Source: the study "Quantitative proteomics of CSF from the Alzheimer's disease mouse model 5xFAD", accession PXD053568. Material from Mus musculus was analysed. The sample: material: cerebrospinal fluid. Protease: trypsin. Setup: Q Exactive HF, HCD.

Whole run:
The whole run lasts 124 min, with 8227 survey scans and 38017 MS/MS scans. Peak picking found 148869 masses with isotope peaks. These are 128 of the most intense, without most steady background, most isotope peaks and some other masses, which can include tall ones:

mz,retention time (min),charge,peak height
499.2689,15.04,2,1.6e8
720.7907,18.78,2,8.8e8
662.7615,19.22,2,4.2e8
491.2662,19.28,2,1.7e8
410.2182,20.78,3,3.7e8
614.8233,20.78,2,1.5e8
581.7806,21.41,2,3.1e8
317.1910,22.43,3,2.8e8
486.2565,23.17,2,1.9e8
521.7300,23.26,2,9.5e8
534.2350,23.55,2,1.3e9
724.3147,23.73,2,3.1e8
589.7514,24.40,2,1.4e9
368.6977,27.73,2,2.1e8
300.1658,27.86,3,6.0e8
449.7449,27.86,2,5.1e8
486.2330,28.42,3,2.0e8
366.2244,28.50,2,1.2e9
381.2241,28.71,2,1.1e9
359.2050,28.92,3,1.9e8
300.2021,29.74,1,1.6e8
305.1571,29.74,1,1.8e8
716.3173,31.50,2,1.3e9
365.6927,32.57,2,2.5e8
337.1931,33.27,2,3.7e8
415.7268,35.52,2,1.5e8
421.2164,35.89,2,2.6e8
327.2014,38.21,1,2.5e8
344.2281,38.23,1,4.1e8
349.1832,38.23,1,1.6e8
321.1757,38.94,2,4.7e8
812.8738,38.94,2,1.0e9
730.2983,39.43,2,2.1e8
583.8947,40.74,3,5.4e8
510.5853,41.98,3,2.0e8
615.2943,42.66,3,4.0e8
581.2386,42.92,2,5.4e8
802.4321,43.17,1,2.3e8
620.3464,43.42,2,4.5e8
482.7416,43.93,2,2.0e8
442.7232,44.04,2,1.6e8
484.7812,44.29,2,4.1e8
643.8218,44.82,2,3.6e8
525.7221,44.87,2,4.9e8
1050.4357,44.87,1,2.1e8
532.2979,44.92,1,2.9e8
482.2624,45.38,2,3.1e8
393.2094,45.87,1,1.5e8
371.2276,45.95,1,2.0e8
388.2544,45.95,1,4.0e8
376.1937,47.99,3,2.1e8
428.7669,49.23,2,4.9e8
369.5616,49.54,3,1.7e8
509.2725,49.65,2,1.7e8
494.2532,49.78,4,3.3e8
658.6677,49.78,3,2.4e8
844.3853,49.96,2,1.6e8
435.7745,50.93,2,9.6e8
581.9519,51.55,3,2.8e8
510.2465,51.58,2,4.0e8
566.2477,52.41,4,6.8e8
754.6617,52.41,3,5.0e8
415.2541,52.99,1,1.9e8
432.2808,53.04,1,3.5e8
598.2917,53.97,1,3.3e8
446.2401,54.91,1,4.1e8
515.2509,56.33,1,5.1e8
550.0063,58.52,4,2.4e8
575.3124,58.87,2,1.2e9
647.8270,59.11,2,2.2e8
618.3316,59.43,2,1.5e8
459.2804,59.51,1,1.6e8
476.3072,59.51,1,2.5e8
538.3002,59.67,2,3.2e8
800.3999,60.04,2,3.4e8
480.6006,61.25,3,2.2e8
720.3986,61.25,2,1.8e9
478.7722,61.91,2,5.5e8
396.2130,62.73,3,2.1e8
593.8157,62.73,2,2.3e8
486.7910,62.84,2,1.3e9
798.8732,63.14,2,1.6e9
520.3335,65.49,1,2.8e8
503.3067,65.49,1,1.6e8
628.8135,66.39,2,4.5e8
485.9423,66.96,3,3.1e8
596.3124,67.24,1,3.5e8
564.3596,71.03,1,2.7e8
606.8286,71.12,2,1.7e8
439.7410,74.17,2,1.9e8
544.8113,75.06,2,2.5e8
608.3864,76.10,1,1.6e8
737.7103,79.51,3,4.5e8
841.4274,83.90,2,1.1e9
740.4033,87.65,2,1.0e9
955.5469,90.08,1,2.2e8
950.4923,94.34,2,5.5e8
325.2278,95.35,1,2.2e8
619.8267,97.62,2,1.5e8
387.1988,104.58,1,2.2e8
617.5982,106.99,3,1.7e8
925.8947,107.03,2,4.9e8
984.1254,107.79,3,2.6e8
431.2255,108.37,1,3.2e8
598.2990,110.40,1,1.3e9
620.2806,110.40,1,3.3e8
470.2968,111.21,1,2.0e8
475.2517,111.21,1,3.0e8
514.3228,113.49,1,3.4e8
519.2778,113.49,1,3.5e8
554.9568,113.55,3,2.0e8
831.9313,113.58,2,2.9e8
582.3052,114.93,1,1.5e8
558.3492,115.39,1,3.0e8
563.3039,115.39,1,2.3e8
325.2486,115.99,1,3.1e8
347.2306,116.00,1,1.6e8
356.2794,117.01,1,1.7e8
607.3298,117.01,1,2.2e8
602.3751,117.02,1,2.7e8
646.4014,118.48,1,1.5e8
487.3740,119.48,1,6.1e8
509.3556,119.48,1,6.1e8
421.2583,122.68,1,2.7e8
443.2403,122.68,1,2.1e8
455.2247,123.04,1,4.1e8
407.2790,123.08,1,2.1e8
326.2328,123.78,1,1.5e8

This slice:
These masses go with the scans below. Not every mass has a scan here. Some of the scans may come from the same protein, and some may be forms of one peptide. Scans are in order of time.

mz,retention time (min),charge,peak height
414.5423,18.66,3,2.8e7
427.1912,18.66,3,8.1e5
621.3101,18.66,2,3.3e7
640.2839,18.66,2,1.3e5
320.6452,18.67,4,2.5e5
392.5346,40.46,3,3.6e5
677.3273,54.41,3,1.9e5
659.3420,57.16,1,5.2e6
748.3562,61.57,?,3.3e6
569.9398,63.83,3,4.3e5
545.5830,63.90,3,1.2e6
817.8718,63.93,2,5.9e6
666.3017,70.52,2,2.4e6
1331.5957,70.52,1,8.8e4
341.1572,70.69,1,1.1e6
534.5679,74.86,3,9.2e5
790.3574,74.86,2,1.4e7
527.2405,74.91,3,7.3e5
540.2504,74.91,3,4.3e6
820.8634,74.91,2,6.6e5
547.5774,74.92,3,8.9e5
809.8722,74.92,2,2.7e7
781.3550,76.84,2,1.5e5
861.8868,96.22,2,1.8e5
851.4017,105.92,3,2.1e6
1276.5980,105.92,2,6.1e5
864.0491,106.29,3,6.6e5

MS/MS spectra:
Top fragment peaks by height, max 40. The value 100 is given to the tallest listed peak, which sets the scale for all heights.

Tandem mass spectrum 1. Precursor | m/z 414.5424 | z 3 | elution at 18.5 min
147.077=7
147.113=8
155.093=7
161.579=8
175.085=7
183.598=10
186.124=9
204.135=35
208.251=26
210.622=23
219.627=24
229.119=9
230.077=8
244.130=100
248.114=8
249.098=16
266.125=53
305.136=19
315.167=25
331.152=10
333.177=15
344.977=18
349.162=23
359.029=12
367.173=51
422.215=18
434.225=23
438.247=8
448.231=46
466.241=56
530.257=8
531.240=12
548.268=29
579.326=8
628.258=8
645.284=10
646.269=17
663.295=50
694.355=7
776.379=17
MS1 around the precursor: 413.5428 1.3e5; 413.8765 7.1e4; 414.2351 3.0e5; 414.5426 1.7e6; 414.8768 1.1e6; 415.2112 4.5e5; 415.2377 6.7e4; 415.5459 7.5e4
Fragment annotation:
147.113: y(1)+ +K
204.135: y(2)+ +G
333.177: y(3)+ +E
434.225: y(4)+ +T
548.268: y(5)+ +N
663.295: y(6)+ +D
776.379: y(7)+ +L
266.125: b(2)+ +HQ
367.173: b(3)+ +T
466.241: b(4)+ +V
579.326: b(5)+ +L
694.355: b(6)+ +D
186.124: y(2)-H2O+
315.167: y(3)-H2O+
530.257: y(5)-H2O+
531.240: y(5)-NH3+
645.284: y(6)-H2O+
646.269: y(6)-NH3+
248.114: b(2)-H2O+
249.098: b(2)-NH3+
349.162: b(3)-H2O+
175.085: b(3)-H2O++
448.231: b(4)-H2O+
438.247: a(4)+
229.119: internal LD
230.077: internal DN
Rank 1: HQTVLDNTEGK - 99%
Protein: Serotransferrin (Tf, Q921I1)

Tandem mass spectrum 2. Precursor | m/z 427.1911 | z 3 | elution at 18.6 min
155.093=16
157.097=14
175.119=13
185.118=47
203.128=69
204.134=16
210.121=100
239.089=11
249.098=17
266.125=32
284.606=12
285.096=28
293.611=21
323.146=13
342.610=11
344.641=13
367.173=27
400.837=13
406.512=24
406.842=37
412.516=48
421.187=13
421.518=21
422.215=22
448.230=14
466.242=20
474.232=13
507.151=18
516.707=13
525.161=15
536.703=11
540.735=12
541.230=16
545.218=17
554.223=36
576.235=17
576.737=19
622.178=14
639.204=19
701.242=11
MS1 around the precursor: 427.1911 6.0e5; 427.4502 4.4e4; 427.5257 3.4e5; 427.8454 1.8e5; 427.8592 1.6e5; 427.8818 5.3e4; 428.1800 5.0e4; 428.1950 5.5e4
Against scan 1, the neutral mass is about 37.95 Da heavier. Recurring here: scan 1's b(2)+, b(3)+, b(4)+ and y(2)+. Shifted by that mass: that scan's y(6)+ to 701.242.
Fragment annotation:
204.134: y(2)+ +GK
293.611: y(5)++ +NTE[Cation:Ca]
701.242: y(6)+ +D
266.125: b(2)+ +HQ
367.173: b(3)+ +T
466.242: b(4)+ +V
284.606: y(5)-H2O++
285.096: y(5)-NH3++
342.610: y(6)-NH3++
249.098: b(2)-NH3+
448.230: b(4)-H2O+
421.187: parent-H2O+++
421.518: parent-NH3+++
Rank 1: HQTVLDNTEGK plus a calcium ion in place of two protons (+37.947 Da), site not determined - 90%
Protein: Serotransferrin (Tf, Q921I1)

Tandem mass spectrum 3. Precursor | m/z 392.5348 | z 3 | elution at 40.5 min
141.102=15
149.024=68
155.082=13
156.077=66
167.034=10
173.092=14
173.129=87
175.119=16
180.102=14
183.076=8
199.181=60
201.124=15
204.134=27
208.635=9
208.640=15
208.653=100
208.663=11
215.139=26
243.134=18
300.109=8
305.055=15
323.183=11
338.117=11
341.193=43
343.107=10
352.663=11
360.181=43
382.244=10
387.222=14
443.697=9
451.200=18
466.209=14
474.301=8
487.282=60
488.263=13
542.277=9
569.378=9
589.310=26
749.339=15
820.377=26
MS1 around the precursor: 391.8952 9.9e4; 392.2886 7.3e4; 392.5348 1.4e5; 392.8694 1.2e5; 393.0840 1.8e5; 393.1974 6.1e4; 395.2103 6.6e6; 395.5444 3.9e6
Fragment annotation:
204.134: y(1)+ +K[Carbamidomethyl]
341.193: y(2)+ +H
488.263: y(3)+ +F
589.310: y(4)+ +T
749.339: y(5)+ +C[Carbamidomethyl]
820.377: y(6)+ +A
323.183: y(2)-H2O+
466.209: y(7)-H2O++
199.181: a(2)+
Rank 1: LLEAC[Carbamidomethyl]TFHK[Carbamidomethyl] - 50%; LLEAC[Carbamidomethyl]TFH[Carbamidomethyl]K - 25%; anything else - 25%
The doubt is over which residue is modified.
Protein: Serotransferrin (Tf, Q921I1), if the peptide is right

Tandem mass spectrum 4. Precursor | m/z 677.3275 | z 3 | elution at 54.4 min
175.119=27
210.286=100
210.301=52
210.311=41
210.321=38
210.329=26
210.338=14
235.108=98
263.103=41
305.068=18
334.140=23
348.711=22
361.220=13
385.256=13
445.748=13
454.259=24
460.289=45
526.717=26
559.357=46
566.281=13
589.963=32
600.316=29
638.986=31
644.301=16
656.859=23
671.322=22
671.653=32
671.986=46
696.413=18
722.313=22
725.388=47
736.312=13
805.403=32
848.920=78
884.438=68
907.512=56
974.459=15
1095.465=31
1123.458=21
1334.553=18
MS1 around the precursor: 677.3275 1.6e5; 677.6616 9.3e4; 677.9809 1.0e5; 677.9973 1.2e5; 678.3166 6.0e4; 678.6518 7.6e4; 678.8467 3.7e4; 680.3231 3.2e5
Fragment annotation: none
Rank 1: unassigned

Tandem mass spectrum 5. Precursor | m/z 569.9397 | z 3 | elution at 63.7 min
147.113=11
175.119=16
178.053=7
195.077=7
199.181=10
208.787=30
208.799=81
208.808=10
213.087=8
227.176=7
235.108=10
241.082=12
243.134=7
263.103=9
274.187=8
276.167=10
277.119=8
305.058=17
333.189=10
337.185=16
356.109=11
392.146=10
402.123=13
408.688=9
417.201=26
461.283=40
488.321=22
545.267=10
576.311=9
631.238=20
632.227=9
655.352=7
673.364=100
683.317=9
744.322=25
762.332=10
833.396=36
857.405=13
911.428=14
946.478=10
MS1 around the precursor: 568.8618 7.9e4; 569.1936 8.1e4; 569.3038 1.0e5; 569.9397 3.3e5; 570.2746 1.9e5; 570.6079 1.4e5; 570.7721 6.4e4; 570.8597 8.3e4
Fragment annotation:
147.113: y(1)+ +K
461.283: y(4)+ +GTR
576.311: y(5)+ +D
673.364: y(6)+ +P
337.185: y(6)++
833.396: y(7)+ +C[Carbamidomethyl]
417.201: y(7)++
946.478: y(8)+ +L
762.332: b(6)+
655.352: y(6)-H2O+
408.688: y(7)-NH3++
241.082: b(2)-NH3+
356.109: b(3)-NH3+
631.238: b(5)-H2O+
632.227: b(5)-NH3+
744.322: b(6)-H2O+
857.405: b(7)-H2O+
199.181: internal LL-CO
213.087: internal PD
227.176: internal LL
235.108: internal DF-CO
243.134: internal EL
263.103: internal DF
277.119: internal FE
392.146: internal EDF
Rank 1: QEDFELLC[Carbamidomethyl]PDGTRK - 90%
Protein: Serotransferrin (Tf, Q921I1)

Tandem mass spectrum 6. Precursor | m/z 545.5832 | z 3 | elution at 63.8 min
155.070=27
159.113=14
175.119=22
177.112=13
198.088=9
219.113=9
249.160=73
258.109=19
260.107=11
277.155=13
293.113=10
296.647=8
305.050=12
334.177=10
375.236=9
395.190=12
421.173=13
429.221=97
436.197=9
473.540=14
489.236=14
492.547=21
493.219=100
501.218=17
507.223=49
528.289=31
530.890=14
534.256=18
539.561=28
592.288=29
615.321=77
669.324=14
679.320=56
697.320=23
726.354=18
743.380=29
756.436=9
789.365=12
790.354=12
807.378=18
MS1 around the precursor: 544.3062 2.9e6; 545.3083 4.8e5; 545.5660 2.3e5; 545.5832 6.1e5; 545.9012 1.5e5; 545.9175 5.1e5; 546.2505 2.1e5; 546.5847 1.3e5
Fragment annotation:
175.119: y(1)+ +R
436.197: y(3)+ +NM[Oxidation]
493.219: y(4)+ +G
592.288: y(5)+ +V
296.647: y(5)++
679.320: y(6)+ +S
807.378: y(7)+ +Q
277.155: b(2)+ +YL
334.177: b(3)+ +G
534.256: b(5)+ +AE
697.320: b(6)+ +Y
429.221: y(4)-CH4SO+
528.289: y(5)-CH4SO+
615.321: y(6)-CH4SO+
743.380: y(7)-CH4SO+
789.365: y(7)-H2O+
790.354: y(7)-NH3+
395.190: y(7)-H2O++
249.160: a(2)+
669.324: a(6)+
258.109: internal GAE
260.107: internal MQ
293.113: internal EY
421.173: internal GAEY
Rank 1: YLGAEYMQSVGNM[Oxidation]R - 99%
Protein: Serotransferrin (Tf, Q921I1)

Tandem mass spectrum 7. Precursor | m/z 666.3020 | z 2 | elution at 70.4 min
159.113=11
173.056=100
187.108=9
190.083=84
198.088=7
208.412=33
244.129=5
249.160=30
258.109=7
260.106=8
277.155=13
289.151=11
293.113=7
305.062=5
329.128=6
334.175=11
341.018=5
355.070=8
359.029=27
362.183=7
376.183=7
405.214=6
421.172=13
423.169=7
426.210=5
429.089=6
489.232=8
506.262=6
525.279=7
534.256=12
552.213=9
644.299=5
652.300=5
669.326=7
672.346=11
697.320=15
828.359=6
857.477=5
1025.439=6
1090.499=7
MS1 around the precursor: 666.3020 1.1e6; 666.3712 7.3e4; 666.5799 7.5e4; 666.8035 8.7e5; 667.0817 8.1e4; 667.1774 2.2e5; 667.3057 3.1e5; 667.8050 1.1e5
Against scan 6, this peptide measures about 303.14 Da lighter. Shared peaks include that scan's b(2)+, b(3)+, b(5)+ and b(6)+. Shifted by that mass: scan 6's y(4)+ to 190.083 (y(2)+ here), y(5)+ to 289.151 (y(3)+ here), y(6)+ to 376.183 (y(4)+ here).
Fragment annotation:
190.083: y(2)+ +GN
289.151: y(3)+ +V
376.183: y(4)+ +S
277.155: b(2)+ +YL
334.175: b(3)+ +G
405.214: b(4)+ +A
534.256: b(5)+ +E
697.320: b(6)+ +Y
828.359: b(7)+ +M
173.056: y(2)-NH3+
1025.439: b(9)-H2O+
249.160: a(2)+
506.262: a(5)+
669.326: a(6)+
159.113: internal SV-CO
187.108: internal SV
244.129: internal SVG
258.109: internal GAE
260.106: internal MQ
293.113: internal EY
421.172: internal GAEY
423.169: internal YMQ
552.213: internal EYMQ
Rank 1: YLGAEYMQSVGN - 99%
Protein: Serotransferrin (Tf, Q921I1)

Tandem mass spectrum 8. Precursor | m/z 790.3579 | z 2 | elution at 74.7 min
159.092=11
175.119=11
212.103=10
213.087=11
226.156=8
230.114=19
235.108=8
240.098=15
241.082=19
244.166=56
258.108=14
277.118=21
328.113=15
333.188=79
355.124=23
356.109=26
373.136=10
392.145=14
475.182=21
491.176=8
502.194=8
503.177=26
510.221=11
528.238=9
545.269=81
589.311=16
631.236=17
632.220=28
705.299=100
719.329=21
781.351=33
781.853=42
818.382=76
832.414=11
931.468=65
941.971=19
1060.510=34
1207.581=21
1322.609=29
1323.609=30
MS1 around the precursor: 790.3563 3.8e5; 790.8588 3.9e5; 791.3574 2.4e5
Compared with scan 5, the neutral mass is about 128.10 Da lighter. Shifted by that mass: that scan's y(4)+ to 333.188 (y(3)+ here), y(6)+ to 545.269 (y(5)+ here), y(7)+ to 705.299 (y(6)+ here), y(8)+ to 818.382 (y(7)+ here).
Fragment annotation:
175.119: y(1)+ +R
333.188: y(3)+ +GT
545.269: y(5)+ +PD
705.299: y(6)+ +C[Carbamidomethyl]
818.382: y(7)+ +L
931.468: y(8)+ +L
1060.510: y(9)+ +E
1207.581: y(10)+ +F
1322.609: y(11)+ +D
258.108: b(2)+ +QE
373.136: b(3)+ +D
528.238: y(5)-NH3+
240.098: b(2)-H2O+
241.082: b(2)-NH3+
355.124: b(3)-H2O+
356.109: b(3)-NH3+
502.194: b(4)-H2O+
503.177: b(4)-NH3+
631.236: b(5)-H2O+
632.220: b(5)-NH3+
230.114: a(2)+
781.351: parent-H2O++
213.087: internal PD
277.118: internal FE
392.145: internal EDF
781.853: parent-H2O++ 13C
1323.609: y(11)+ 13C
Rank 1: QEDFELLC[Carbamidomethyl]PDGTR - 99%
Protein: Serotransferrin (Tf, Q921I1)

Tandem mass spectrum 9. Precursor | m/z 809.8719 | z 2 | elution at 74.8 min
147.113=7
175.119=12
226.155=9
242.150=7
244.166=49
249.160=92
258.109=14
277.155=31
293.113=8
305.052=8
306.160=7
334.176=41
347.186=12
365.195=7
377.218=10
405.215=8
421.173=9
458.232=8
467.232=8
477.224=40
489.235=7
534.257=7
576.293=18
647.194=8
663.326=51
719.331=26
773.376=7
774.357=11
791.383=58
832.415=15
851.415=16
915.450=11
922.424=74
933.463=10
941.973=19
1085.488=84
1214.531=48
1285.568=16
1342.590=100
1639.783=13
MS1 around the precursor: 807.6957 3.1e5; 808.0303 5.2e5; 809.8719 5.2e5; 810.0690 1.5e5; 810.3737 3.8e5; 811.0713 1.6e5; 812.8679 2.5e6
Compared with scan 6, the neutral mass is about 16.00 Da lighter. Recurring here: that scan's b(2)+, b(3)+, b(5)+ and y(1)+. Shifted by that mass: scan 6's y(4)+ to 477.224, y(5)+ to 576.293, y(6)+ to 663.326, y(7)+ to 791.383.
Fragment annotation:
175.119: y(1)+ +R
306.160: y(2)+ +M
477.224: y(4)+ +GN
576.293: y(5)+ +V
663.326: y(6)+ +S
791.383: y(7)+ +Q
922.424: y(8)+ +M
1085.488: y(9)+ +Y
1214.531: y(10)+ +E
1285.568: y(11)+ +A
1342.590: y(12)+ +G
277.155: b(2)+ +YL
334.176: b(3)+ +G
405.215: b(4)+ +A
534.257: b(5)+ +E
773.376: y(7)-H2O+
774.357: y(7)-NH3+
719.331: y(13)-H2O++
249.160: a(2)+
377.218: a(4)+
242.150: internal LGA
258.109: internal GAE
293.113: internal EY
421.173: internal GAEY
Rank 1: YLGAEYMQSVGNMR - 99%
Protein: Serotransferrin (Tf, Q921I1)

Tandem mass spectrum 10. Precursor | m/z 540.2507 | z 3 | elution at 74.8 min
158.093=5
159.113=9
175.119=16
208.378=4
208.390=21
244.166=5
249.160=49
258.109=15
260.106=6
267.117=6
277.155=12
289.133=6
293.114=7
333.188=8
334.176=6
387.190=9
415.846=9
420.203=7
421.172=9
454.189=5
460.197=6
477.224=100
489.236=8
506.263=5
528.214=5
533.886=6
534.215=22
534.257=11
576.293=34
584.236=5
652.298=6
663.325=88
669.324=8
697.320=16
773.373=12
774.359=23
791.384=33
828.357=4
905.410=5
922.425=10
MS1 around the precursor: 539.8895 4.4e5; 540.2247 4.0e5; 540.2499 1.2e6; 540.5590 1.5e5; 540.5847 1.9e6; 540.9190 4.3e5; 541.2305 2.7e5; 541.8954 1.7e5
Same neutral mass as scan 9, in a different charge state and at about the same time. Recurring here: scan 9's b(3)+, b(5)+, y(1)+, y(4)+, y(5)+, y(6)+, y(7)+ and y(8)+.
Fragment annotation:
175.119: y(1)+ +R
420.203: y(3)+ +NM
477.224: y(4)+ +G
576.293: y(5)+ +V
663.325: y(6)+ +S
791.384: y(7)+ +Q
922.425: y(8)+ +M
277.155: b(2)+ +YL
334.176: b(3)+ +G
534.257: b(5)+ +AE
697.320: b(6)+ +Y
828.357: b(7)+ +M
158.093: y(1)-NH3+
289.133: y(2)-NH3+
460.197: y(4)-NH3+
773.373: y(7)-H2O+
774.359: y(7)-NH3+
387.190: y(7)-H2O++
249.160: a(2)+
506.263: a(5)+
669.324: a(6)+
258.109: internal GAE
260.106: internal MQ
293.114: internal EY
421.172: internal GAEY
Rank 1: YLGAEYMQSVGNMR - 99%
Protein: Serotransferrin (Tf, Q921I1)

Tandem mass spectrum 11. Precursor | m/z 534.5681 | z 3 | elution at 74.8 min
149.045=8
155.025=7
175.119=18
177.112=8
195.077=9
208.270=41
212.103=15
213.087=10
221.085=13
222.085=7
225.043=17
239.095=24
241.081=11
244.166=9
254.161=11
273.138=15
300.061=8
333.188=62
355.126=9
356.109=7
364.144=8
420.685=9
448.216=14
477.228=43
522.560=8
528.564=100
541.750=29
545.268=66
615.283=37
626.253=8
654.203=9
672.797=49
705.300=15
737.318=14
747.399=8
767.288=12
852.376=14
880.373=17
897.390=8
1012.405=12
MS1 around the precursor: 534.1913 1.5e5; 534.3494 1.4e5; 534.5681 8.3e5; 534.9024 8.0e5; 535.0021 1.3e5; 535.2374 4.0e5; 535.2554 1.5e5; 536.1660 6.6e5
Fragment annotation: none
Rank 1: no peptide assigned

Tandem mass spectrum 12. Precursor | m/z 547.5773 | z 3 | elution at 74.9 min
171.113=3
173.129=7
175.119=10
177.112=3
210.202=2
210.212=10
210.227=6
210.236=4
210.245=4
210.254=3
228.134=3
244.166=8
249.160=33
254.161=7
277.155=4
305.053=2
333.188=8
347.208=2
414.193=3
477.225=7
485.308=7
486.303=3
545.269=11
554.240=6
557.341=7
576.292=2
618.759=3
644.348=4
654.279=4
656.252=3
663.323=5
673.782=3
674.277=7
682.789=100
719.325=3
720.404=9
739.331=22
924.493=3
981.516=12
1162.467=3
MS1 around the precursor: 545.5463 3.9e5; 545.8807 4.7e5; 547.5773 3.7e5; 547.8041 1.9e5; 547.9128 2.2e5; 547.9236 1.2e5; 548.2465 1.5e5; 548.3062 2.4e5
Against scan 10, this peptide measures about 21.98 Da heavier. Shared peaks include scan 10's b(2)+, y(1)+, y(4)+, y(5)+ and y(6)+.
Fragment annotation:
175.119: y(1)+ +R
477.225: y(4)+ +GNM
576.292: y(5)+ +V
663.323: y(6)+ +S
618.759: y(10)++
654.279: y(11)++ +A
682.789: y(12)++ +G
739.331: y(13)++ +L
277.155: b(2)+ +YL
673.782: y(12)-H2O++
674.277: y(12)-NH3++
249.160: a(2)+
171.113: internal LG
Rank 1: YLGAEYMQSVGNMR plus a sodium ion in place of a proton (+21.982 Da), site not determined - 90%
Protein: Serotransferrin (Tf, Q921I1)

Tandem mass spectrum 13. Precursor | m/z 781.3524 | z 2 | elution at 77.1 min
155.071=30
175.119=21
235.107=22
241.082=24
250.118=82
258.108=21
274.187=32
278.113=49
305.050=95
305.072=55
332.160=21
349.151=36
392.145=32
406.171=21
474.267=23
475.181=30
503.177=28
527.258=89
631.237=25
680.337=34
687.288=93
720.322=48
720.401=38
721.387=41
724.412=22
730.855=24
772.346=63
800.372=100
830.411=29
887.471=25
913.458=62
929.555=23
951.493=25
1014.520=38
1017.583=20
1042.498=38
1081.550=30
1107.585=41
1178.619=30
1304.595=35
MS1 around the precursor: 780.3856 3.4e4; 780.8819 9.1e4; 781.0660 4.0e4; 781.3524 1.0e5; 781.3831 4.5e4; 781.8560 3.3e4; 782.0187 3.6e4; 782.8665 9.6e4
Relative to scan 8, this peptide measures about 18.01 Da lighter. Shared peaks include that scan's b(2)+ and y(1)+. Shifted by that mass: that scan's y(5)+ to 527.258, y(6)+ to 687.288, y(7)+ to 800.372, y(8)+ to 913.458, y(9)+ to 1042.498.
Fragment annotation:
175.119: y(1)+ +R
527.258: y(5)+
687.288: y(6)+ +C[Carbamidomethyl]
800.372: y(7)+ +L
913.458: y(8)+ +L
1042.498: y(9)+ +E
1304.595: y(11)+ +DF
258.108: b(2)+ +QE
241.082: b(2)-NH3+
503.177: b(4)-NH3+
631.237: b(5)-H2O+
772.346: parent-H2O++
392.145: internal EDF
Rank 1: QEDFELLC[Carbamidomethyl]PD[Dehydrated]GTR - 65%; QEDFELLC[Carbamidomethyl]PDGT[Dehydrated]R - 25%; anything else - 10%
The doubt is over which residue is modified.
Protein: Serotransferrin (Tf, Q921I1)

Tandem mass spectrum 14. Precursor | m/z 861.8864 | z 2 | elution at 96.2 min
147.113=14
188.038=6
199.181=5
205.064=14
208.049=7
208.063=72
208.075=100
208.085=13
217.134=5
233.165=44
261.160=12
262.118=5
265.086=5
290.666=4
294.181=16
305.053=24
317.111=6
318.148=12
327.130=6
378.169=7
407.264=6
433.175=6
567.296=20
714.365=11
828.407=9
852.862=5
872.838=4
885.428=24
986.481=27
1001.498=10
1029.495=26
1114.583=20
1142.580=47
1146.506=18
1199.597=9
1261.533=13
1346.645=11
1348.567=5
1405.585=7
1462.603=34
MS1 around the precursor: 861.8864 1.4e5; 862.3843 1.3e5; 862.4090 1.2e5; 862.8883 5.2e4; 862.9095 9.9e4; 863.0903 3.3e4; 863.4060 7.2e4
Fragment annotation:
147.113: y(1)+ +K
294.181: y(2)+ +F
407.264: y(3)+ +L
567.296: y(4)+ +C[Carbamidomethyl]
714.365: y(5)+ +F
828.407: y(6)+ +N
885.428: y(7)+ +G
986.481: y(8)+ +T
1146.506: y(9)+ +C[Carbamidomethyl]
1261.533: y(10)+ +D
1348.567: y(11)+ +S
1405.585: y(12)+ +G
1462.603: y(13)+ +G
261.160: b(2)+ +LF
233.165: a(2)+
262.118: internal FGG
317.111: internal GGSD
Rank 1: LFGGSDC[Carbamidomethyl]TGNFC[Carbamidomethyl]LFK - 99%
Protein: Serotransferrin (Tf, Q921I1)

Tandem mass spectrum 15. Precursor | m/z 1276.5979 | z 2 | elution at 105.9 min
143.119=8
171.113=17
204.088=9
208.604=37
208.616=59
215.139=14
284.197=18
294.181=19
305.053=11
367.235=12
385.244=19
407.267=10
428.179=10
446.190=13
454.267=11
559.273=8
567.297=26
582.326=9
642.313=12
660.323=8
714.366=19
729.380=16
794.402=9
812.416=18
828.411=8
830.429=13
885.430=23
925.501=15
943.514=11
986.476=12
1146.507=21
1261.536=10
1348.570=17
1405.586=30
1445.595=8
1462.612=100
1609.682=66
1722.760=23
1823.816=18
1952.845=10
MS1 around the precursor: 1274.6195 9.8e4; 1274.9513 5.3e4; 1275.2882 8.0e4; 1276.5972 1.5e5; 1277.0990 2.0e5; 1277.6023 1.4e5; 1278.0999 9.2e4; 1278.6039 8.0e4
Against scan 14, this peptide measures about 829.42 Da heavier. Recurring here: that scan's y(6)+, y(7)+, y(8)+, y(9)+, y(10)+, y(11)+, y(12)+ and y(13)+.
Fragment annotation:
294.181: y(2)+ +FK
407.267: y(3)+ +L
567.297: y(4)+ +C[Carbamidomethyl]
714.366: y(5)+ +F
828.411: y(6)+ +N
885.430: y(7)+ +G
986.476: y(8)+ +T
1146.507: y(9)+ +C[Carbamidomethyl]
1261.536: y(10)+ +D
1348.570: y(11)+ +S
1405.586: y(12)+ +G
1462.612: y(13)+ +G
1609.682: y(14)+ +F
1722.760: y(15)+ +L
1823.816: y(16)+ +T
1952.845: y(17)+ +E
171.113: b(2)+ +AV
284.197: b(3)+ +L
385.244: b(4)+ +T
729.380: b(7)+ +SQE
830.429: b(8)+ +T
943.514: b(9)+ +L
1445.595: y(13)-NH3+
367.235: b(4)-H2O+
454.267: b(5)-H2O+
582.326: b(6)-H2O+
812.416: b(8)-H2O+
925.501: b(9)-H2O+
143.119: a(2)+
215.139: internal LT
446.190: internal TSQE
Rank 1: AVLTSQETLFGGSDC[Carbamidomethyl]TGNFC[Carbamidomethyl]LFK - 99%
Protein: Serotransferrin (Tf, Q921I1)

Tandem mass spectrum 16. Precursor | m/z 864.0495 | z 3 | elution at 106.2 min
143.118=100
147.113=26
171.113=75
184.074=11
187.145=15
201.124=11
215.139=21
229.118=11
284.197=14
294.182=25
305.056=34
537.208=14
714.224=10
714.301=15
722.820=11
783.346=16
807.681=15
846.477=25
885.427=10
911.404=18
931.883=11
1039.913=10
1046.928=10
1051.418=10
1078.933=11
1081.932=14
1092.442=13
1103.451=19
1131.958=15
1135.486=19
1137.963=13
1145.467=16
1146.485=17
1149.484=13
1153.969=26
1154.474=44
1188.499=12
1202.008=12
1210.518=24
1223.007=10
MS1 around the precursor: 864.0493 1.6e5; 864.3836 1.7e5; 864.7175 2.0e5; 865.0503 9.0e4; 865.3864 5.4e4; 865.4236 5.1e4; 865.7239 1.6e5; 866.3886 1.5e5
Fragment annotation:
147.113: y(1)+ +K
294.182: y(2)+ +F
885.427: y(7)+
1103.451: y(19)++
1153.969: y(20)++ +T
1210.518: y(21)++ +L
171.113: b(2)+ +AV
284.197: b(3)+ +L
1051.418: y(18)-NH3++
1145.467: y(20)-NH3++
1202.008: y(21)-NH3++
143.118: a(2)+
187.145: internal LT-CO
215.139: internal LT
1154.474: y(20)++ 13C
Rank 1: AVLTSQETLFGGSDC[Carbamidomethyl]TGNFC[Carbamidomethyl]LFK with a calcium ion in place of two protons (+37.947 Da); the site is not settled - 40%; anything else - 60%
Protein: Serotransferrin (Tf, Q921I1), if the peptide is right

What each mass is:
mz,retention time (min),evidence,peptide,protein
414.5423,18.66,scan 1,HQTVLDNTEGK,Tf
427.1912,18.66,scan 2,HQTVLDNTEGK with a calcium ion in place of two protons (+37.947 Da) (unlocalised),Tf
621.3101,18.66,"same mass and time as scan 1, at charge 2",HQTVLDNTEGK,Tf
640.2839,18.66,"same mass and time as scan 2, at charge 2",HQTVLDNTEGK + a calcium ion in place of two protons (+37.947 Da) (site open),Tf
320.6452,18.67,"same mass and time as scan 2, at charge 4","HQTVLDNTEGK plus a calcium ion in place of two protons (+37.947 Da), site not determined",Tf
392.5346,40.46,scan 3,LLEAC[Carbamidomethyl]TFHK[Carbamidomethyl] (uncertain),"Tf, if the peptide is right"
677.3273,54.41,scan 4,not assigned,-
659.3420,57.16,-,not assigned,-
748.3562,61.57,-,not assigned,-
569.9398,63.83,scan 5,QEDFELLC[Carbamidomethyl]PDGTRK,Tf
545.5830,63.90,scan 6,YLGAEYMQSVGNM[Oxidation]R,Tf
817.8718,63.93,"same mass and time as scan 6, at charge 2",YLGAEYMQSVGNM[Oxidation]R,Tf
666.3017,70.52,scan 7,YLGAEYMQSVGN,Tf
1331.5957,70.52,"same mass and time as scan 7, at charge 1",YLGAEYMQSVGN,Tf
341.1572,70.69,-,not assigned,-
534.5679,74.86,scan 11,not assigned,-
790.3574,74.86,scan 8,QEDFELLC[Carbamidomethyl]PDGTR,Tf
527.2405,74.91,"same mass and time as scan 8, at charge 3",QEDFELLC[Carbamidomethyl]PDGTR,Tf
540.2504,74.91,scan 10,YLGAEYMQSVGNMR,Tf
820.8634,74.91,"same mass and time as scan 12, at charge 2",YLGAEYMQSVGNMR + a sodium ion in place of a proton (+21.982 Da) (site open),Tf
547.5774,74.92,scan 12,YLGAEYMQSVGNMR + a sodium ion in place of a proton (+21.982 Da) (site open),Tf
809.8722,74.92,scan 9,YLGAEYMQSVGNMR,Tf
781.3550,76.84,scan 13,QEDFELLC[Carbamidomethyl]PD[Dehydrated]GTR (site uncertain),Tf
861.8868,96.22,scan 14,LFGGSDC[Carbamidomethyl]TGNFC[Carbamidomethyl]LFK,Tf
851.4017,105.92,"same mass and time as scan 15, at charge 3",AVLTSQETLFGGSDC[Carbamidomethyl]TGNFC[Carbamidomethyl]LFK,Tf
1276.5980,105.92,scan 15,AVLTSQETLFGGSDC[Carbamidomethyl]TGNFC[Carbamidomethyl]LFK,Tf
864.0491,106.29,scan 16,"AVLTSQETLFGGSDC[Carbamidomethyl]TGNFC[Carbamidomethyl]LFK, carrying a calcium ion in place of two protons (+37.947 Da) at an undetermined site (only a guess)","Tf, if the peptide is right"

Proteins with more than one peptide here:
- Scans 1, 2, 5, 6, 7, 8, 9, 10, 12, 13, 14 and 15: 7 peptides of Serotransferrin (Tf, Q921I1). These scans cover residues 555-565, 576-589, 619-641 and 668-681 of its 697 residues. Scans 3 and 16 may belong here too.